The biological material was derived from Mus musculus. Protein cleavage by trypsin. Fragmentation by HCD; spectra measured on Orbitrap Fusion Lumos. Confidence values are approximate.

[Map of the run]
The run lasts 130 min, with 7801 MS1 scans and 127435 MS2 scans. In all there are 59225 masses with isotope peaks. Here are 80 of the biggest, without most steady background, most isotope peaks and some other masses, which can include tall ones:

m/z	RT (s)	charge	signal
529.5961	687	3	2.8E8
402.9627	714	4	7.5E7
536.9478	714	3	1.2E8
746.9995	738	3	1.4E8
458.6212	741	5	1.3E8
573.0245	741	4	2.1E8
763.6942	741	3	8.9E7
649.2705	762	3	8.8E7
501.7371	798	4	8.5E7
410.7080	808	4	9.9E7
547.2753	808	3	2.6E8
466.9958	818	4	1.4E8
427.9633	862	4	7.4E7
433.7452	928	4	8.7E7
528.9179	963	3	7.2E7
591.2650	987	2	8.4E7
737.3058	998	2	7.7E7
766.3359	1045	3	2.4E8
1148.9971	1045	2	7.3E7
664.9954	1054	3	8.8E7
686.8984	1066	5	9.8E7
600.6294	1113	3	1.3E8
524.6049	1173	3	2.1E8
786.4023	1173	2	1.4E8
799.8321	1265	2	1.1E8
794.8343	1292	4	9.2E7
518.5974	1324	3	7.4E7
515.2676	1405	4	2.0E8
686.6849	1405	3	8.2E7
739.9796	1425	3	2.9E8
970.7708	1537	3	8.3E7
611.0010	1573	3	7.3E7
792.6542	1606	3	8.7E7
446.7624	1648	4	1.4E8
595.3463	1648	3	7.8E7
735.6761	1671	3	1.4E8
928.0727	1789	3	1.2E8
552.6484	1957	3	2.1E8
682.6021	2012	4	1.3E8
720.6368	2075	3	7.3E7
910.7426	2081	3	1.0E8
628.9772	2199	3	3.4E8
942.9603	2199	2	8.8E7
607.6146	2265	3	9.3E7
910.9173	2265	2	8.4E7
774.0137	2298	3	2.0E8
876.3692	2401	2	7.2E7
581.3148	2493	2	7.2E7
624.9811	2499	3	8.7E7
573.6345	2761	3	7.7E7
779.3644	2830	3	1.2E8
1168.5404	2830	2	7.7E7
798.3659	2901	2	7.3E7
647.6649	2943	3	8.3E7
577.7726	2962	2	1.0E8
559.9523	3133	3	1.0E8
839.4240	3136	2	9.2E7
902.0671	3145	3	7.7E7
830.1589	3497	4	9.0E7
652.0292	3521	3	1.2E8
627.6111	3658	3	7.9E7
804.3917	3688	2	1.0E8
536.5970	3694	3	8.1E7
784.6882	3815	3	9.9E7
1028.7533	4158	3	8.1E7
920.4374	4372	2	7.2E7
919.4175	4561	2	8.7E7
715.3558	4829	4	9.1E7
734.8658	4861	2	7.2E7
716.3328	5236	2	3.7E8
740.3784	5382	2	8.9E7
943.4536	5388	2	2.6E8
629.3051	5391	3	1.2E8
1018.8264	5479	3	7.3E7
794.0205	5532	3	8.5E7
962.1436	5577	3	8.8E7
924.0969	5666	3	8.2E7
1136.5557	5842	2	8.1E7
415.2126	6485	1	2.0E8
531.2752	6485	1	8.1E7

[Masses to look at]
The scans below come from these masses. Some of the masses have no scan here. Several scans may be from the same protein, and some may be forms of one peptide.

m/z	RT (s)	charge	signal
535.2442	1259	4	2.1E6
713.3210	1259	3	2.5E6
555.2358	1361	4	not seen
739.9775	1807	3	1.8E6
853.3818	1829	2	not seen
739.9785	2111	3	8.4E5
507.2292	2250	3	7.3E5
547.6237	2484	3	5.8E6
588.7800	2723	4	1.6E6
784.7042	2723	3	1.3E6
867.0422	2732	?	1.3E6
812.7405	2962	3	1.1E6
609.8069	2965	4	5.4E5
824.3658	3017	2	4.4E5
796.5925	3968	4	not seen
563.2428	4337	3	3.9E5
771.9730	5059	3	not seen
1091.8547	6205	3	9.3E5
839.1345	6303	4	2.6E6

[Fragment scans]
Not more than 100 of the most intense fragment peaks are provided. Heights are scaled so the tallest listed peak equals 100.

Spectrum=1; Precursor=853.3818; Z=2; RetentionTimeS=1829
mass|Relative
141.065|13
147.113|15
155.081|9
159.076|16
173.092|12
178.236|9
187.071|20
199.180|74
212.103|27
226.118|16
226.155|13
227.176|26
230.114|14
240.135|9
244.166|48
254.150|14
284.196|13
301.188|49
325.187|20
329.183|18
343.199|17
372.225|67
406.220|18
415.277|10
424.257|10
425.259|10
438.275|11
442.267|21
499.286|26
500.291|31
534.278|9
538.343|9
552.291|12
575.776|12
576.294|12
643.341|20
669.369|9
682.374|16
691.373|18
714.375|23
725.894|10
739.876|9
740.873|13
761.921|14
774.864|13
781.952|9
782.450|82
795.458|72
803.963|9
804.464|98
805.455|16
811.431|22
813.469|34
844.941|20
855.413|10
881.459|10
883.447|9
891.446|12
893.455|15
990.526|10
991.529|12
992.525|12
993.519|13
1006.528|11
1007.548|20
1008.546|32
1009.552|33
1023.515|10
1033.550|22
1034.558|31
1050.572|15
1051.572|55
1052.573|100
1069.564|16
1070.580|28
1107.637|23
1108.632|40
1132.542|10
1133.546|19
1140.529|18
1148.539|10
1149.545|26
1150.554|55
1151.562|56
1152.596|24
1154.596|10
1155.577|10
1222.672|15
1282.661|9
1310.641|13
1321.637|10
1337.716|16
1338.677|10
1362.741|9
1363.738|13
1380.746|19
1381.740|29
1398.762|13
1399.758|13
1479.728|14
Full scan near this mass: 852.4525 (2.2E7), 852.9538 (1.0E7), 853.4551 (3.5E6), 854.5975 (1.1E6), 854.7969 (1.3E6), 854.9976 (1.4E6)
First choice: NPPSC[Carbamidomethyl]DAALGSTM[Oxidation]SGPK (confidence 0.50); none of these (confidence 0.50)
Peak labels: 147.113 is y1; 212.103 is b2; 226.155 is y2-H2O; 244.166 is y2; 301.188 is y3; 575.776 is y12 2+; 1132.542 is y12-H2O; 1150.554 is y12; 1151.562 is y12 M+1

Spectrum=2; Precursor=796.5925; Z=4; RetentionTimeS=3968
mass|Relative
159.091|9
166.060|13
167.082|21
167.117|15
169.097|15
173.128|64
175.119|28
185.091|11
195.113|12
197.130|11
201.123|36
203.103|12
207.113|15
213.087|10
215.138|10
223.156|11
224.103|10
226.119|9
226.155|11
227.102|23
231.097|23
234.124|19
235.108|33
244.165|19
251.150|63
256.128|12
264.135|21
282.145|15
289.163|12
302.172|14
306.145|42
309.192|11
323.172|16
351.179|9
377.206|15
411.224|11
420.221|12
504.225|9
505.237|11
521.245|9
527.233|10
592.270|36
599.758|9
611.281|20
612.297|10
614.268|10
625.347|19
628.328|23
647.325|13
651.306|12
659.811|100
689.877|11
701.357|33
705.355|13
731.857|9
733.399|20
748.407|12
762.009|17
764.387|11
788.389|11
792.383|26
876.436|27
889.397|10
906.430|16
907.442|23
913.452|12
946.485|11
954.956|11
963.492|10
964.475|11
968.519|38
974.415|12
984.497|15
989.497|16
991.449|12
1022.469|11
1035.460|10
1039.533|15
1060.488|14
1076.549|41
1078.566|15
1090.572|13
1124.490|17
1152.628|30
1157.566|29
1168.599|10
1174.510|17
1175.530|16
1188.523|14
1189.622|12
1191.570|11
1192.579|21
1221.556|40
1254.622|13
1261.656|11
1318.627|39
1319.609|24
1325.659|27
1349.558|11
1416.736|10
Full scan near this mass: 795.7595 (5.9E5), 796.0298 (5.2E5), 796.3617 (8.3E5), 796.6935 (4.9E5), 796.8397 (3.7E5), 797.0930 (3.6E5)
First choice: SLTEMSSDFGHSS[Phospho]PPPQPPSMNSLSSENR (confidence 0.60); SLTEMSSDFGHS[Phospho]SPPPQPPSMNSLSSENR (confidence 0.15); SLTEMS[Phospho]SDFGHSSPPPQPPSMNSLSSENR (confidence 0.10); none of these (confidence 0.15)
Peak labels under the best match: 173.128 is a2; 175.119 is y1; 201.123 is b2; 264.135 is internal-PPS-H2O; 282.145 is internal-PPS; 289.163 is y2; 302.172 is b3; 323.172 is internal-PPQ; 505.237 is y4; 527.233 is internal-PPSMN; 592.270 is y5; 611.281 is y11 2+; 659.811 is y12 2+; 705.355 is y6; 792.383 is y7; 889.397 is y8-NH3; 906.430 is y8; 1124.490 is y10; 1175.530 is y22-H3PO4 2+; 1221.556 is y11

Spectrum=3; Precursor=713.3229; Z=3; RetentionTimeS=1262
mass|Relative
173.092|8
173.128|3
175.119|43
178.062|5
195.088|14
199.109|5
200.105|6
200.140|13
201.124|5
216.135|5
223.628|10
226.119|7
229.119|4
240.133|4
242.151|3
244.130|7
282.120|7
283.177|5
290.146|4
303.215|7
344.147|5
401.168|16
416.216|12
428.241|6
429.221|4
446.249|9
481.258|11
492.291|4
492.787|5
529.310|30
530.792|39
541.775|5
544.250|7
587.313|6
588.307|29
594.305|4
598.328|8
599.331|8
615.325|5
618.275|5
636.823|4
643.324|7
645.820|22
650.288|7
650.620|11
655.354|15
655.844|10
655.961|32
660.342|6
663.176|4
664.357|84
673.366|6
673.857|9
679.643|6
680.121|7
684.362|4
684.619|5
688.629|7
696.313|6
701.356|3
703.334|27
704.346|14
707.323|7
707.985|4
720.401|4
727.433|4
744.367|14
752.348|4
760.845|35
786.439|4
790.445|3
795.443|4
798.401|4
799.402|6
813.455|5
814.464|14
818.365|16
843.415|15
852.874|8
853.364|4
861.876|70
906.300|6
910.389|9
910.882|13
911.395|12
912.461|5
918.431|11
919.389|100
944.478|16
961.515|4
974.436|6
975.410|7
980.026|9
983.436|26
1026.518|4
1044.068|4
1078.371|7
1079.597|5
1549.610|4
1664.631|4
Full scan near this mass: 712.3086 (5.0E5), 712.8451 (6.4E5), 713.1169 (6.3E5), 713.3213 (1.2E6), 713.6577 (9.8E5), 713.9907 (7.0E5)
First choice: TAKDSDDDDDVTVTVDRDR (confidence 0.99)
Peak labels: 173.092 is b2; 173.128 is internal-VT-CO; 175.119 is y1; 200.140 is internal-AK; 201.124 is internal-VT; 216.135 is internal-KD-CO; 223.628 is y3 2+; 244.130 is internal-KD; 283.177 is b3-H2O; 290.146 is y2; 416.216 is b4; 428.241 is y3-H2O; 429.221 is y3-NH3; 446.249 is y3; 481.258 is y8 2+; 530.792 is y9 2+; 544.250 is y4-NH3; 588.307 is y10 2+; 618.275 is b6; 643.324 is y5-NH3; 645.820 is y11 2+; 655.961 is y17 3+; 660.342 is y5; 679.643 is y18 3+; 703.334 is y12 2+; 707.323 is prec-H2O 3+; 744.367 is y6-NH3; 760.845 is y13 2+; 818.365 is y14 2+; 852.874 is y15-H2O 2+; 853.364 is y15-NH3 2+; 861.876 is y15 2+; 910.389 is y16-H2O 2+; 910.882 is y16-NH3 2+; 919.389 is y16 2+; 944.478 is y8-NH3; 961.515 is y8; 974.436 is y17-H2O 2+; 983.436 is y17 2+

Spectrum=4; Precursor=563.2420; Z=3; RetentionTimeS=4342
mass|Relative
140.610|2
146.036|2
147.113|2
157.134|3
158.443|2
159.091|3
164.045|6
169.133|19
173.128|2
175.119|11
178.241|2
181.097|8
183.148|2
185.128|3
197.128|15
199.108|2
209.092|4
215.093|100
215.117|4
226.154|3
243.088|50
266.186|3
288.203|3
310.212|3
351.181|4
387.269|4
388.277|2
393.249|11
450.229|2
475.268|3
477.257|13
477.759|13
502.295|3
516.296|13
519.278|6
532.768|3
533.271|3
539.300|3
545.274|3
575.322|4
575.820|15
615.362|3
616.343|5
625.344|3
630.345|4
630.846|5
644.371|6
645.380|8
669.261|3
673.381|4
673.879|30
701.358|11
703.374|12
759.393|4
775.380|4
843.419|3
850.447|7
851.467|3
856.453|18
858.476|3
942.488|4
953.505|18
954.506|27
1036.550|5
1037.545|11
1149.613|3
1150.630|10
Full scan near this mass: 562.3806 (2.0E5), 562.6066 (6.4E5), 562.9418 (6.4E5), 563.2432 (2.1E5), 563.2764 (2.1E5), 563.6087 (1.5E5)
First choice: NSWDS[Phospho]PAFSNDVIR (confidence 0.80); NS[Phospho]WDSPAFSNDVIR (confidence 0.10)
Peak labels under the best match: 159.091 is W immonium; 175.119 is y1; 288.203 is y2; 387.269 is y3; 502.295 is y4; 616.343 is y5; 669.261 is b6-H3PO4; 703.374 is y6; 850.447 is y7

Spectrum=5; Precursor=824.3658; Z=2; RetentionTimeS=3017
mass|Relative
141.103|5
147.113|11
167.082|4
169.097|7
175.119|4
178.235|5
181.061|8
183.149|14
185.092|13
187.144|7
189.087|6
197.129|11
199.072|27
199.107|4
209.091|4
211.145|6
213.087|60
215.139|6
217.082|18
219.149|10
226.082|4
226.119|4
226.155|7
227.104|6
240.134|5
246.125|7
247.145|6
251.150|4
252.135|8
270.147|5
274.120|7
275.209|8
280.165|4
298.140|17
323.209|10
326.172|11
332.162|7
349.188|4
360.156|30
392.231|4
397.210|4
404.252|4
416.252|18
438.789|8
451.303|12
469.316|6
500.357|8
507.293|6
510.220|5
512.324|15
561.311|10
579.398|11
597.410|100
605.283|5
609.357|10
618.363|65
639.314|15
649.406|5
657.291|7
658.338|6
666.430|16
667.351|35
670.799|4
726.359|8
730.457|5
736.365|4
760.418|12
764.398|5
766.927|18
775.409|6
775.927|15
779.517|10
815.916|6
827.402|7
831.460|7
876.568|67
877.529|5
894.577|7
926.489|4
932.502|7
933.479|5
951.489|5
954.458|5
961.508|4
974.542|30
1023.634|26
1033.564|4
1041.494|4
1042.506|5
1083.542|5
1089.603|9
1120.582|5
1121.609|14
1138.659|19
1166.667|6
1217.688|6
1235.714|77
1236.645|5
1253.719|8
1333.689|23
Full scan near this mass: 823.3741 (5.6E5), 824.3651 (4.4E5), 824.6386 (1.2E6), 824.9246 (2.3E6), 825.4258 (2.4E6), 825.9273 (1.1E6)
First choice: SWS[Phospho]SSTTAGGLEGTVK (confidence 0.35); SWSS[Phospho]STTAGGLEGTVK (confidence 0.30); S[Phospho]WSSSTTAGGLEGTVK (confidence 0.25)
Peak labels under the best match: 147.113 is y1; 246.125 is a2; 274.120 is b2; 404.252 is y4; 760.418 is y8; 831.460 is y9; 932.502 is y10; 1033.564 is y11; 1120.582 is y12

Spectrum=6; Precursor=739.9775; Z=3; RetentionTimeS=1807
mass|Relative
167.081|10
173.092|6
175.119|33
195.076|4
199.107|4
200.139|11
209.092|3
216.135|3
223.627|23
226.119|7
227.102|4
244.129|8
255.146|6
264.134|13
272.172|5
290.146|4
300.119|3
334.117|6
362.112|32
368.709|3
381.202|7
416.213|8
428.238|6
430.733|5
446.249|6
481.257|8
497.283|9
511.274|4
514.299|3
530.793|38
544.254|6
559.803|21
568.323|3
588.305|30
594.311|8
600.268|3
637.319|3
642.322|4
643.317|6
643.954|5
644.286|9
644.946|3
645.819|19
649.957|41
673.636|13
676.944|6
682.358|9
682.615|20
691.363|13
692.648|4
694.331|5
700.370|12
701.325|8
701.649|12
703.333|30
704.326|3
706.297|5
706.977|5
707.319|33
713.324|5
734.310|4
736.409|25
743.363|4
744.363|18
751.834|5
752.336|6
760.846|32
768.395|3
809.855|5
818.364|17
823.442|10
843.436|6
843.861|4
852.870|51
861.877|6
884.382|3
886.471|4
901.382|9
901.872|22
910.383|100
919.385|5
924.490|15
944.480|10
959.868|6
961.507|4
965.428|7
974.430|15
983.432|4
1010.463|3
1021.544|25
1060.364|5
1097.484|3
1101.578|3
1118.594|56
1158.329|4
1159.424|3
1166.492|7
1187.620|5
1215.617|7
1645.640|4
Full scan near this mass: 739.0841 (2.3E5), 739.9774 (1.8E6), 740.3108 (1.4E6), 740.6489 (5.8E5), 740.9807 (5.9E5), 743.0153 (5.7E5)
Against scan 3, the neutral mass is about 79.96 Da heavier. Recurring here: scan 3's y8, y8 2+, y9 2+, y10 2+, y11 2+, y12 2+, y13 2+ and y14 2+. Shifted by that mass, divided by the ion's charge: that scan's y17 3+ to 682.615, y18 3+ to 706.297.
First choice: TAKDS[Phospho]DDDDDVTVTVDRDR (confidence 0.99)
Peak labels: 173.092 is b2; 175.119 is y1; 200.139 is internal-AK; 216.135 is internal-KD-CO; 223.627 is y3 2+; 244.129 is internal-KD; 290.146 is y2; 381.202 is y6 2+; 416.213 is b4; 428.238 is y3-H2O; 430.733 is y7 2+; 446.249 is y3; 481.257 is y8 2+; 530.793 is y9 2+; 544.254 is y4-NH3; 588.305 is y10 2+; 600.268 is b6-H3PO4; 643.317 is y5-NH3; 645.819 is y11 2+; 682.615 is y17 3+; 694.331 is y12-H2O 2+; 703.333 is y12 2+; 706.297 is y18 3+; 707.319 is prec-H3PO4 3+; 734.310 is prec-NH3 3+; 744.363 is y6-NH3; 751.834 is y13-H2O 2+; 752.336 is y13-NH3 2+; 760.846 is y13 2+; 809.855 is y14-NH3 2+; 818.364 is y14 2+; 843.436 is y7-NH3; 852.870 is y15-H3PO4 2+; 910.383 is y16-H3PO4 2+; 944.480 is y8-NH3; 961.507 is y8; 974.430 is y17-H3PO4 2+; 1060.364 is b10-H3PO4

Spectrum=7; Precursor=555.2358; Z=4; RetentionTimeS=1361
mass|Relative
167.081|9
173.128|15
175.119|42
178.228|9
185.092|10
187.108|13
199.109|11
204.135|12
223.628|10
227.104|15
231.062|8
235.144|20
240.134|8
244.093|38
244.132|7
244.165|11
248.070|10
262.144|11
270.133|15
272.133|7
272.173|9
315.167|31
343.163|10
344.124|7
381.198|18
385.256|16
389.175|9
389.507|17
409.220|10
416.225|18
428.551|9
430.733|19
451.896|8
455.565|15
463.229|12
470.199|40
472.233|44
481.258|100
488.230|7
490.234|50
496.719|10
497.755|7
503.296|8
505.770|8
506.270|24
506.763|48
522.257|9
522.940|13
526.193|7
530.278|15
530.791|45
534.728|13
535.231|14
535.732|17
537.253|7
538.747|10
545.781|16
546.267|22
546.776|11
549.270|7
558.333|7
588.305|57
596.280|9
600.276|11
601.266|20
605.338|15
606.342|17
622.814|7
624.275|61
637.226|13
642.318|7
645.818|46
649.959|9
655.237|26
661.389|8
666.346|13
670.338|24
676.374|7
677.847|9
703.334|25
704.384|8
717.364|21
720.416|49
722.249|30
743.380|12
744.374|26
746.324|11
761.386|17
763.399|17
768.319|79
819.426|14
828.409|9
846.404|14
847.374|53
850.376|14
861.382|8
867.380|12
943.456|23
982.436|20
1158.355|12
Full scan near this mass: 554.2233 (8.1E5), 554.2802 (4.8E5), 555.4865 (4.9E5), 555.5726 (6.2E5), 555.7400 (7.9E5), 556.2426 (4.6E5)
Same neutral mass as scan 6, in a different charge state, but 7 min earlier. The peaks in common include that scan's y3 2+, y6 2+, y7 2+, y8 2+, y9 2+, y10 2+, y11 2+ and y12 2+.
First choice: TAKDS[Phospho]DDDDDVTVTVDRDR (confidence 0.75); T[Phospho]AKDSDDDDDVTVTVDRDR (confidence 0.20)
Peak labels under the best match: 175.119 is y1; 223.628 is y3 2+; 272.133 is y2-H2O; 315.167 is internal-AKD; 381.198 is y6 2+; 430.733 is y7 2+; 481.258 is y8 2+; 530.791 is y9 2+; 588.305 is y10 2+; 645.818 is y11 2+; 703.334 is y12 2+; 743.380 is y6-H2O; 761.386 is y6; 1158.355 is b10

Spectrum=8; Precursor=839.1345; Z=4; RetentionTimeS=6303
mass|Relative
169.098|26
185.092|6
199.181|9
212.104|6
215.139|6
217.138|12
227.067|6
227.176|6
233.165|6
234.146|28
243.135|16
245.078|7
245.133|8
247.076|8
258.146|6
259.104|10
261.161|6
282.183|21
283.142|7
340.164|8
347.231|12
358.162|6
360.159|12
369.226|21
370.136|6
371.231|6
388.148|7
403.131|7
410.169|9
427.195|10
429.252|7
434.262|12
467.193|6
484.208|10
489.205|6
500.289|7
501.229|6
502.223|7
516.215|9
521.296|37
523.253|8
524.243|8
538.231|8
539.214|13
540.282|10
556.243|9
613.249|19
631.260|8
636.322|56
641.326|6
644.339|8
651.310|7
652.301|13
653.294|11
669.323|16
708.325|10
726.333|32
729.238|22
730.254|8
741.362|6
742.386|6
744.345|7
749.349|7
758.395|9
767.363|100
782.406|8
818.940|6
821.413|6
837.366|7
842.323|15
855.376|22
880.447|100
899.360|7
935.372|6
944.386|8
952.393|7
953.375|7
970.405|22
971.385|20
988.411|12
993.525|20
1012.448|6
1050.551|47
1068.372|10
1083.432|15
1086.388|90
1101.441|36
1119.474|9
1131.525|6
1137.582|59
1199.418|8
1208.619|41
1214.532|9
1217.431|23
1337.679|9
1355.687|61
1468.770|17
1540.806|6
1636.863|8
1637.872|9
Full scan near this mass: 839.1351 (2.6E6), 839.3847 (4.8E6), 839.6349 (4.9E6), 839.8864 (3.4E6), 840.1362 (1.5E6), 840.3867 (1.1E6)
First choice: TTTS[Phospho]EELEDMLESGNPAIFASGIIMDSSISK (confidence 0.30); TT[Phospho]TSEELEDMLESGNPAIFASGIIMDSSISK (confidence 0.30); T[Phospho]TTSEELEDMLESGNPAIFASGIIMDSSISK (confidence 0.20); TTT[Phospho]SEELEDMLESGNPAIFASGIIMDSSISK (confidence 0.15)
Peak labels under the best match: 169.098 is internal-PA; 185.092 is b2-H2O; 199.181 is internal-II-CO; 212.104 is internal-NP; 215.139 is internal-EL-CO; 217.138 is internal-ML-CO; 227.067 is internal-ED-H2O; 227.176 is internal-II; 233.165 is internal-IF-CO; 234.146 is y2; 243.135 is internal-EL; 245.078 is internal-ED; 245.133 is internal-ML; 247.076 is internal-DM; 258.146 is internal-SGI; 259.104 is internal-SGN; 261.161 is internal-IF; 282.183 is internal-PAI; 283.142 is internal-NPA; 340.164 is internal-GNPA; 347.231 is y3; 358.162 is internal-LED; 360.159 is internal-DML; 371.231 is internal-SGII; 388.148 is internal-ESGN; 429.252 is internal-PAIF; 434.262 is y4; 489.205 is internal-LEDM; 500.289 is internal-PAIFA; 502.223 is b5-H3PO4; 521.296 is y5; 631.260 is b6-H3PO4; 636.322 is y6; 729.238 is b6; 744.345 is b7-H3PO4; 749.349 is y7-H2O; 767.363 is y7; 818.940 is y16 2+; 842.323 is b7; 880.447 is y8; 988.411 is b9-H3PO4; 993.525 is y9; 1050.551 is y10; 1068.372 is b9-H2O; 1086.388 is b9; 1137.582 is y11; 1199.418 is b10-H2O; 1208.619 is y12; 1217.431 is b10; 1337.679 is y13-H2O; 1355.687 is y13; 1468.770 is y14; 1636.863 is y16; 1637.872 is y16 M+1

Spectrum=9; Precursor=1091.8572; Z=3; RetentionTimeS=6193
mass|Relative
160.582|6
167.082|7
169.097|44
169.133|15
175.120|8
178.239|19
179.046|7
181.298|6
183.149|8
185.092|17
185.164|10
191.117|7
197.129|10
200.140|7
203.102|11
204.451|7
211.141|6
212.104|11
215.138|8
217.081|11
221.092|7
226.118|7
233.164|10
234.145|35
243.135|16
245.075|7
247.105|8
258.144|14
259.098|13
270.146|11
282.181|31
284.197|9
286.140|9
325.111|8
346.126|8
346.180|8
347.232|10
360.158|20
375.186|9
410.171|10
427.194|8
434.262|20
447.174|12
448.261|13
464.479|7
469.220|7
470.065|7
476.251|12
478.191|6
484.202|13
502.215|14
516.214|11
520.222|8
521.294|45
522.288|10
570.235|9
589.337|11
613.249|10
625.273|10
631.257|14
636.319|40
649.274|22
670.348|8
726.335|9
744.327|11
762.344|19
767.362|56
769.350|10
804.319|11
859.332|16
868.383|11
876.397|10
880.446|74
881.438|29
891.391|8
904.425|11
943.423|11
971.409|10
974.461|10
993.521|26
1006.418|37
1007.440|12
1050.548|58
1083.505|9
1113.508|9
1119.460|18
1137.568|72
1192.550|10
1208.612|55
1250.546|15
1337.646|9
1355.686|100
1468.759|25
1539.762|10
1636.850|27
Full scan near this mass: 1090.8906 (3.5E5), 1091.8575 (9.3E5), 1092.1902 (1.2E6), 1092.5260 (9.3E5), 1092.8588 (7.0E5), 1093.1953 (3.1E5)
First choice: TTTSEELEDMLESGNPAIFASGIIMDSSISK (confidence 0.99)
Peak labels: 169.097 is internal-PA; 185.092 is b2-H2O; 203.102 is b2; 212.104 is internal-NP; 215.138 is internal-EL-CO; 217.081 is internal-SE; 234.145 is y2; 243.135 is internal-EL; 245.075 is internal-ED; 258.144 is internal-SGI; 282.181 is internal-PAI; 284.197 is internal-GII; 286.140 is b3-H2O; 346.126 is internal-SEE; 347.232 is y3; 360.158 is internal-DML; 375.186 is y7-H2O 2+; 434.262 is y4; 447.174 is internal-TSEE; 502.215 is b5-H2O; 520.222 is b5; 521.294 is y5; 631.257 is b6-H2O; 636.319 is y6; 649.274 is b6; 744.327 is b7-H2O; 762.344 is b7; 767.362 is y7; 880.446 is y8; 891.391 is b8; 993.521 is y9; 1006.418 is b9; 1050.548 is y10; 1119.460 is b10-H2O; 1137.568 is y11; 1208.612 is y12; 1250.546 is b11; 1355.686 is y13; 1468.759 is y14; 1636.850 is y16

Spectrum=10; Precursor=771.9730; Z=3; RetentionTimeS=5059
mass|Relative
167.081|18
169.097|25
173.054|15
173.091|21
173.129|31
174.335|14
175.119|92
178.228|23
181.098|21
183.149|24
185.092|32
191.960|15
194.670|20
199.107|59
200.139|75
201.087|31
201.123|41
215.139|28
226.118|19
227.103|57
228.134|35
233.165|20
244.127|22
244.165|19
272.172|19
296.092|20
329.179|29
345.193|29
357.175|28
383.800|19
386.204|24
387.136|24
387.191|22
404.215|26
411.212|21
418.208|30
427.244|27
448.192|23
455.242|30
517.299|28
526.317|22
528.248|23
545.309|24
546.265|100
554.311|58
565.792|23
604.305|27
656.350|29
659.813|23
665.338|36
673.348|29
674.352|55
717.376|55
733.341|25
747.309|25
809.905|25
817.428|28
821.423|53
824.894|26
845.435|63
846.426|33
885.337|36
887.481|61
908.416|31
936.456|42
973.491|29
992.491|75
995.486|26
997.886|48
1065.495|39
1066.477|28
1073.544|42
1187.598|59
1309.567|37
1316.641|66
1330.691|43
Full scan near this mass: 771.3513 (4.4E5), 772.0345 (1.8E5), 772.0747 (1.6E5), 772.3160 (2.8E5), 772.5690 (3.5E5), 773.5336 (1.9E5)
First choice: none found
Seems to contain ions of: NLENWEQILQEK/2 at m/z 772.40, with 228.134 is b2; 357.175 is b3; 404.215 is y3; 517.299 is y4; 887.481 is y7; 1187.598 is y9; 1316.641 is y10

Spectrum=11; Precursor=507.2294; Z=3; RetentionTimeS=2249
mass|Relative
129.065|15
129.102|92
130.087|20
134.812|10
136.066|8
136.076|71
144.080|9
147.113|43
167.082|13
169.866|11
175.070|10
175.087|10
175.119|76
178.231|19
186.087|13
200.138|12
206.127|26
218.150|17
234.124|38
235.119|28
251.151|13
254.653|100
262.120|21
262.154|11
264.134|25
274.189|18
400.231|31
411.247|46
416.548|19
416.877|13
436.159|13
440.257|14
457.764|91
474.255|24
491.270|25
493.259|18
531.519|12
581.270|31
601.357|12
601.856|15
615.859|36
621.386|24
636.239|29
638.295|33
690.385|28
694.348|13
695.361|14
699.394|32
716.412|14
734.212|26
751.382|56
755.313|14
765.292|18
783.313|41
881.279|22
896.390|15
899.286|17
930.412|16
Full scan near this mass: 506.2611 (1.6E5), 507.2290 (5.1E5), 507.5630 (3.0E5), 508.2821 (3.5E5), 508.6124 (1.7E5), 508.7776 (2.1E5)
First choice: SSS[Phospho]HGDTFLPHVR (confidence 0.70); SS[Phospho]SHGDTFLPHVR (confidence 0.10); S[Phospho]SSHGDTFLPHVR (confidence 0.10); SSSHGDT[Phospho]FLPHVR (confidence 0.05)
Peak labels under the best match: 175.070 is b2; 175.119 is y1; 206.127 is y3 2+; 254.653 is y4 2+; 274.189 is y2; 411.247 is y3; 491.270 is y4-NH3; 621.386 is y5; 734.212 is b7-H2O; 881.279 is b8-H2O; 899.286 is b8

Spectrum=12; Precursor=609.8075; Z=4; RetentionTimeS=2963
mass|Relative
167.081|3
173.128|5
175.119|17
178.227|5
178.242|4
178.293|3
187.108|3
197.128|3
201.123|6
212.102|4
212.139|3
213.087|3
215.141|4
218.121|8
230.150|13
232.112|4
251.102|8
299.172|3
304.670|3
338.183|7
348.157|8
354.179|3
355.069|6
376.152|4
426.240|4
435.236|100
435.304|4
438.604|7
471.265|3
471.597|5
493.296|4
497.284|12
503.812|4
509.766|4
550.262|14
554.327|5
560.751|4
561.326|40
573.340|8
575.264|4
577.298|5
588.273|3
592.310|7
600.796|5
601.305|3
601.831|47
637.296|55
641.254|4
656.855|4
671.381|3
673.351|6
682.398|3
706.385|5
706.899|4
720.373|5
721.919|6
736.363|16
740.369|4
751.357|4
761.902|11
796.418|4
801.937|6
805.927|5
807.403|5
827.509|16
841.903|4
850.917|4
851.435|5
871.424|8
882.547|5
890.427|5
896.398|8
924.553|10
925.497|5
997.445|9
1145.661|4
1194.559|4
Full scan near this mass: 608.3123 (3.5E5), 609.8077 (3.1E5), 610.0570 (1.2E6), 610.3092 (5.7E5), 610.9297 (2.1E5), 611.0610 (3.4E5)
First choice: VTKPNLTKPPS[Phospho]PVTC[Carbamidomethyl]VSDPYR (confidence 0.90); VTKPNLT[Phospho]KPPSPVTC[Carbamidomethyl]VSDPYR (confidence 0.05)
Peak labels under the best match: 173.128 is a2; 175.119 is y1; 187.108 is internal-VS; 197.128 is internal-PV; 201.123 is b2; 212.102 is internal-PN; 212.139 is internal-TK-H2O; 213.087 is internal-DP; 215.141 is internal-LT; 218.121 is y3 2+; 230.150 is internal-TK; 338.183 is y2; 376.152 is internal-DPY; 435.236 is y3; 550.262 is y4; 554.327 is internal-PNLTK; 573.340 is b11-H3PO4 2+; 588.273 is y10-H2O 2+; 637.296 is y5; 721.919 is b14-H3PO4 2+; 736.363 is y6; 761.902 is b14-H2O 2+; 801.937 is b15-H3PO4 2+; 850.917 is b15 2+; 882.547 is b8; 896.398 is y7; 997.445 is y8; 1145.661 is b11-H3PO4

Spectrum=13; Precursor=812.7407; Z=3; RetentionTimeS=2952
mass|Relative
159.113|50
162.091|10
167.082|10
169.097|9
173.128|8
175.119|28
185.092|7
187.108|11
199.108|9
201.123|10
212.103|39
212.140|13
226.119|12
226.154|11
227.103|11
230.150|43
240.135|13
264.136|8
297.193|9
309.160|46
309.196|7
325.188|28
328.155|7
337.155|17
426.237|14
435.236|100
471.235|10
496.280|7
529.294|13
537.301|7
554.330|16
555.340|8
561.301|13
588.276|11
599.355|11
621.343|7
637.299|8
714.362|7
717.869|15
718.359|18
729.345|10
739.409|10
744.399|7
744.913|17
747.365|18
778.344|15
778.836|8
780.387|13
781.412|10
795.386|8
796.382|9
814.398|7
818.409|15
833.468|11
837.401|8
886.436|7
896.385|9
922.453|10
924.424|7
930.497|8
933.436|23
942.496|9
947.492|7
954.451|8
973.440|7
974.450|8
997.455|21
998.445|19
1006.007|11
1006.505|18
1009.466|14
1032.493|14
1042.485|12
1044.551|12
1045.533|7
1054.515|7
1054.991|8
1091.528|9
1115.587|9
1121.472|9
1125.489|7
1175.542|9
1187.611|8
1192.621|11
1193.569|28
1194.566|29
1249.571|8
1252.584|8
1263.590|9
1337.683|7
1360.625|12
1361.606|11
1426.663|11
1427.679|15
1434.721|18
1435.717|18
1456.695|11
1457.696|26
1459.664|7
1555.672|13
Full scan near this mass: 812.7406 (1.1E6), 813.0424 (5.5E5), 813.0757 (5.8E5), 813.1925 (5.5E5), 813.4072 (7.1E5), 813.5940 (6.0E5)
Same neutral mass as scan 12, at another charge and at about the same time. Shared peaks include that scan's b2, y1, y3, y5, y7 and y8.
First choice: VTKPNLTKPPS[Phospho]PVTC[Carbamidomethyl]VSDPYR (confidence 0.75); VTKPNLT[Phospho]KPPSPVTC[Carbamidomethyl]VSDPYR (confidence 0.15)
Peak labels under the best match: 173.128 is a2; 175.119 is y1; 201.123 is b2; 435.236 is y3; 588.276 is y10-H2O 2+; 637.299 is y5; 718.359 is y6-H2O; 896.385 is y7; 997.455 is y8; 1054.515 is y18 2+; 1175.542 is y10-H2O; 1193.569 is y10; 1194.566 is y10 M+1; 1456.695 is y13-H3PO4

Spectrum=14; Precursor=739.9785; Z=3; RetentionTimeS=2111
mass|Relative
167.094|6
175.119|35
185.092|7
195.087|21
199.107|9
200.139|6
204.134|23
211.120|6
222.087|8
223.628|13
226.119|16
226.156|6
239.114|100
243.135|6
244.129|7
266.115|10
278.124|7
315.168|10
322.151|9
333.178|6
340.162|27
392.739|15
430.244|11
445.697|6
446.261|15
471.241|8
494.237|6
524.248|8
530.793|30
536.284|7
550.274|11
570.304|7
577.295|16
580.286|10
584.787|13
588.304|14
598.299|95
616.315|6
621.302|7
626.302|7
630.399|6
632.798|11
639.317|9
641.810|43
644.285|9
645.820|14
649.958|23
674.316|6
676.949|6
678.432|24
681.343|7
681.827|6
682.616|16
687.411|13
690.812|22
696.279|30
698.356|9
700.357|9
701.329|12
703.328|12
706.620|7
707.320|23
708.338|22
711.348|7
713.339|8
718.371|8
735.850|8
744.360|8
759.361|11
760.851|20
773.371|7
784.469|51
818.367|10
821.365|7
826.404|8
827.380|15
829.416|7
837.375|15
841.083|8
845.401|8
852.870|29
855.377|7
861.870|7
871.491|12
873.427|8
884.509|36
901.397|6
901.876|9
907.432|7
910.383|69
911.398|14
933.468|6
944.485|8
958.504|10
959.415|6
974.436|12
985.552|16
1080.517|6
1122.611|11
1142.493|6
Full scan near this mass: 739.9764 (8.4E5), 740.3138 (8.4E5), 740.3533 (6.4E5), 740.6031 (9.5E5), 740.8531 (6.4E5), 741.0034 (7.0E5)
Same precursor as scan 6, but 5 min later. The peaks in common include that scan's y3 2+, y9 2+, y10 2+, y11 2+, y12 2+, y13 2+, y14 2+ and y17 3+.
First choice: TAKDS[Phospho]DDDDDVTVTVDRDR (confidence 0.99)
Peak labels: 175.119 is y1; 223.628 is y3 2+; 315.168 is internal-AKD; 530.793 is y9 2+; 588.304 is y10 2+; 645.820 is y11 2+; 682.616 is y17 3+; 703.328 is y12 2+; 707.320 is prec-H3PO4 3+; 744.360 is y6-NH3; 760.851 is y13 2+; 818.367 is y14 2+; 852.870 is y15-H3PO4 2+; 910.383 is y16-H3PO4 2+; 944.485 is y8-NH3; 974.436 is y17-H3PO4 2+

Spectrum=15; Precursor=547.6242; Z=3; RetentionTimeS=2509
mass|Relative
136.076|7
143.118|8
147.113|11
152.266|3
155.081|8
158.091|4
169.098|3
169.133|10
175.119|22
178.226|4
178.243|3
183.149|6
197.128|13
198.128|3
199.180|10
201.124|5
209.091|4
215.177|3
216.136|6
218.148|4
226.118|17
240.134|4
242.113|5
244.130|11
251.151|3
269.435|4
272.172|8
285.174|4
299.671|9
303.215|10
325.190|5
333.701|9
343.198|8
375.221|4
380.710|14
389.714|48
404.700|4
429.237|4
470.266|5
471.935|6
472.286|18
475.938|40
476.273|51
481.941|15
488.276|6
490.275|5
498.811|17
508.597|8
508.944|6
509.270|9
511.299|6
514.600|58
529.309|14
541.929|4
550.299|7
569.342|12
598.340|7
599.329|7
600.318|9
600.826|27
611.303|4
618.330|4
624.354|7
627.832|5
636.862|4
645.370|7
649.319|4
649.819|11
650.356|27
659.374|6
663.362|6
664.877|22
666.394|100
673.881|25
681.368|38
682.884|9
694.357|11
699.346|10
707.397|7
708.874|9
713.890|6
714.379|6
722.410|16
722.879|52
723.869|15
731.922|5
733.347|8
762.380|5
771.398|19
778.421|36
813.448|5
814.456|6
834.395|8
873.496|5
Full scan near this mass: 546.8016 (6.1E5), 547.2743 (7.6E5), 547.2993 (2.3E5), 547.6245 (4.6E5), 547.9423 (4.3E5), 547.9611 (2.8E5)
First choice: VPGSLRPST[Phospho]PPPLSR (confidence 0.80); VPGSLRPS[Phospho]TPPPLSR (confidence 0.10); VPGS[Phospho]LRPSTPPPLSR (confidence 0.05)
Peak labels under the best match: 158.091 is y1-NH3; 169.133 is a2; 175.119 is y1; 197.128 is b2; 242.113 is internal-PGS; 285.174 is y5 2+; 325.190 is y6-NH3 2+; 333.701 is y6 2+; 375.221 is y7-H3PO4 2+; 472.286 is y4; 511.299 is internal-PGSLR; 514.600 is y14 3+; 569.342 is y5; 645.370 is y12-H3PO4 2+; 666.394 is y6; 673.881 is y13-H3PO4 2+; 694.357 is y12 2+; 722.410 is y14-H3PO4 2+; 722.879 is y13 2+; 762.380 is y14-H2O 2+; 771.398 is y14 2+

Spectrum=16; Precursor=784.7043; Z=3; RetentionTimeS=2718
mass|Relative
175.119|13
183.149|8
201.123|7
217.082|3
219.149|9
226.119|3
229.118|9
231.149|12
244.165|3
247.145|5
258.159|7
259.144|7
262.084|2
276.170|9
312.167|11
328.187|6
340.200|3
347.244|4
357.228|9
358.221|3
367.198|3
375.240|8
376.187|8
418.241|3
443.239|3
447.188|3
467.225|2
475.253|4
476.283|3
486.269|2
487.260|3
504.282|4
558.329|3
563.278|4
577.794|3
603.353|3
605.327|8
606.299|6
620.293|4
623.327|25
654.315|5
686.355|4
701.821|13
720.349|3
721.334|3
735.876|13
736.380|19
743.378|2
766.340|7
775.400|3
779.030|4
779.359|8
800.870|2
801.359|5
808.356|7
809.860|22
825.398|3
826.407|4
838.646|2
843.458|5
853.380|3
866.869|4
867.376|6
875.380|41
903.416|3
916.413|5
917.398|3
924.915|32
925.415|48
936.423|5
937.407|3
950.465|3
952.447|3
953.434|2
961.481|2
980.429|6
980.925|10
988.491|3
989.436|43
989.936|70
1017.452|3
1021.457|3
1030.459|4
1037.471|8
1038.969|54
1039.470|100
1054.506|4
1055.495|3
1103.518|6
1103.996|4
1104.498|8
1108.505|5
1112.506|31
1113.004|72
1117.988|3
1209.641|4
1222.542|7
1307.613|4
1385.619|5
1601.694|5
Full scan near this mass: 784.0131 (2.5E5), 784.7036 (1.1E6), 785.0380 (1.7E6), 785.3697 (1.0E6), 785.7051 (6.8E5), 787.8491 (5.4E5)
First choice: KFVEVMSEYNATQSDYRER (confidence 0.99)
Peak labels: 175.119 is y1; 201.123 is internal-VE-CO; 217.082 is internal-SE; 219.149 is internal-FV-CO; 229.118 is internal-VE; 247.145 is internal-FV; 258.159 is b2-H2O; 259.144 is b2-NH3; 276.170 is b2; 312.167 is y4 2+; 328.187 is internal-VEV; 347.244 is a3; 357.228 is b3-H2O; 375.240 is b3; 376.187 is internal-FVE; 443.239 is y3-NH3; 447.188 is internal-EVMS; 467.225 is b8-NH3 2+; 475.253 is internal-FVEV; 486.269 is b4-H2O; 487.260 is b4-NH3; 504.282 is b4; 603.353 is b5; 606.299 is y4-NH3; 620.293 is y10 2+; 623.327 is y4; 701.821 is y11 2+; 720.349 is y5-H2O; 721.334 is y5-NH3; 766.340 is y12 2+; 779.030 is prec-NH3 3+; 779.359 is prec-NH3 3+ M+1; 808.356 is y6-NH3; 809.860 is y13 2+; 866.869 is y14-NH3 2+; 867.376 is y14-NH3 2+ M+1; 875.380 is y14 2+; 924.915 is y15 2+; 925.415 is y15 2+ M+1; 936.423 is y7-NH3; 950.465 is b8; 953.434 is y7; 980.429 is y16-H2O 2+; 980.925 is y16-NH3 2+; 989.436 is y16 2+; 989.936 is y16 2+ M+1; 1030.459 is y17-NH3 2+; 1037.471 is y8-NH3; 1038.969 is y17 2+; 1039.470 is y17 2+ M+1; 1103.996 is y18-NH3 2+; 1104.498 is y18-NH3 2+ M+1; 1108.505 is y9-NH3; 1112.506 is y18 2+; 1113.004 is y18 2+ M+1; 1222.542 is y10-NH3; 1385.619 is y11-NH3; 1601.694 is y13-NH3

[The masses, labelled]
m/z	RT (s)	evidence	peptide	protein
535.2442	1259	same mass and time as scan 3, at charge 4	TAKDSDDDDDVTVTVDRDR	Stx1a
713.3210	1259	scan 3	TAKDSDDDDDVTVTVDRDR	Stx1a
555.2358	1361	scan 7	TAKDS[Phospho]DDDDDVTVTVDRDR (site uncertain)	Stx1a
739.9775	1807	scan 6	TAKDS[Phospho]DDDDDVTVTVDRDR	Stx1a
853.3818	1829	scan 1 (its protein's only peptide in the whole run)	NPPSC[Carbamidomethyl]DAALGSTM[Oxidation]SGPK (uncertain)	Zan, if the peptide is right (rests on one peptide)
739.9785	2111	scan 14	TAKDS[Phospho]DDDDDVTVTVDRDR	Stx1a
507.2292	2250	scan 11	SSS[Phospho]HGDTFLPHVR (site uncertain)	Frmd5
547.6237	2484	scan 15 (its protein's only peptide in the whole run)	VPGSLRPST[Phospho]PPPLSR (site uncertain)	Trio (or a close relative) (rests on one peptide)
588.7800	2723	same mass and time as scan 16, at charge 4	KFVEVMSEYNATQSDYRER	Stx1a
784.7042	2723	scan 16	KFVEVMSEYNATQSDYRER	Stx1a
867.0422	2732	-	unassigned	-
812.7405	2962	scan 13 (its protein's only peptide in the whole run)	VTKPNLTKPPS[Phospho]PVTC[Carbamidomethyl]VSDPYR (site uncertain)	Tut7 (rests on one peptide)
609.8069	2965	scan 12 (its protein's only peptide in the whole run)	VTKPNLTKPPS[Phospho]PVTC[Carbamidomethyl]VSDPYR (site uncertain)	Tut7 (rests on one peptide)
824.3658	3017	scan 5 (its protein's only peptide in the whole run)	SWS[Phospho]SSTTAGGLEGTVK (site uncertain)	Clip4 (rests on one peptide)
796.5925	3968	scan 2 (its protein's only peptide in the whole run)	SLTEMSSDFGHSS[Phospho]PPPQPPSMNSLSSENR (site uncertain)	Cyld (rests on one peptide)
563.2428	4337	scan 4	NSWDS[Phospho]PAFSNDVIR (site uncertain)	Iqsec1
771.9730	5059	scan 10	unassigned	-
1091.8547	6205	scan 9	TTTSEELEDMLESGNPAIFASGIIMDSSISK	Stx1a
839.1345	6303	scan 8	TTTS[Phospho]EELEDMLESGNPAIFASGIIMDSSISK (site uncertain)	Stx1a

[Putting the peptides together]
- Scans 3, 6, 7, 8, 9, 14 and 16: 3 peptides of Syntaxin-1A (Stx1a, O35526). These scans cover residues 10-28, 126-144 and 159-189 of its 288 residues.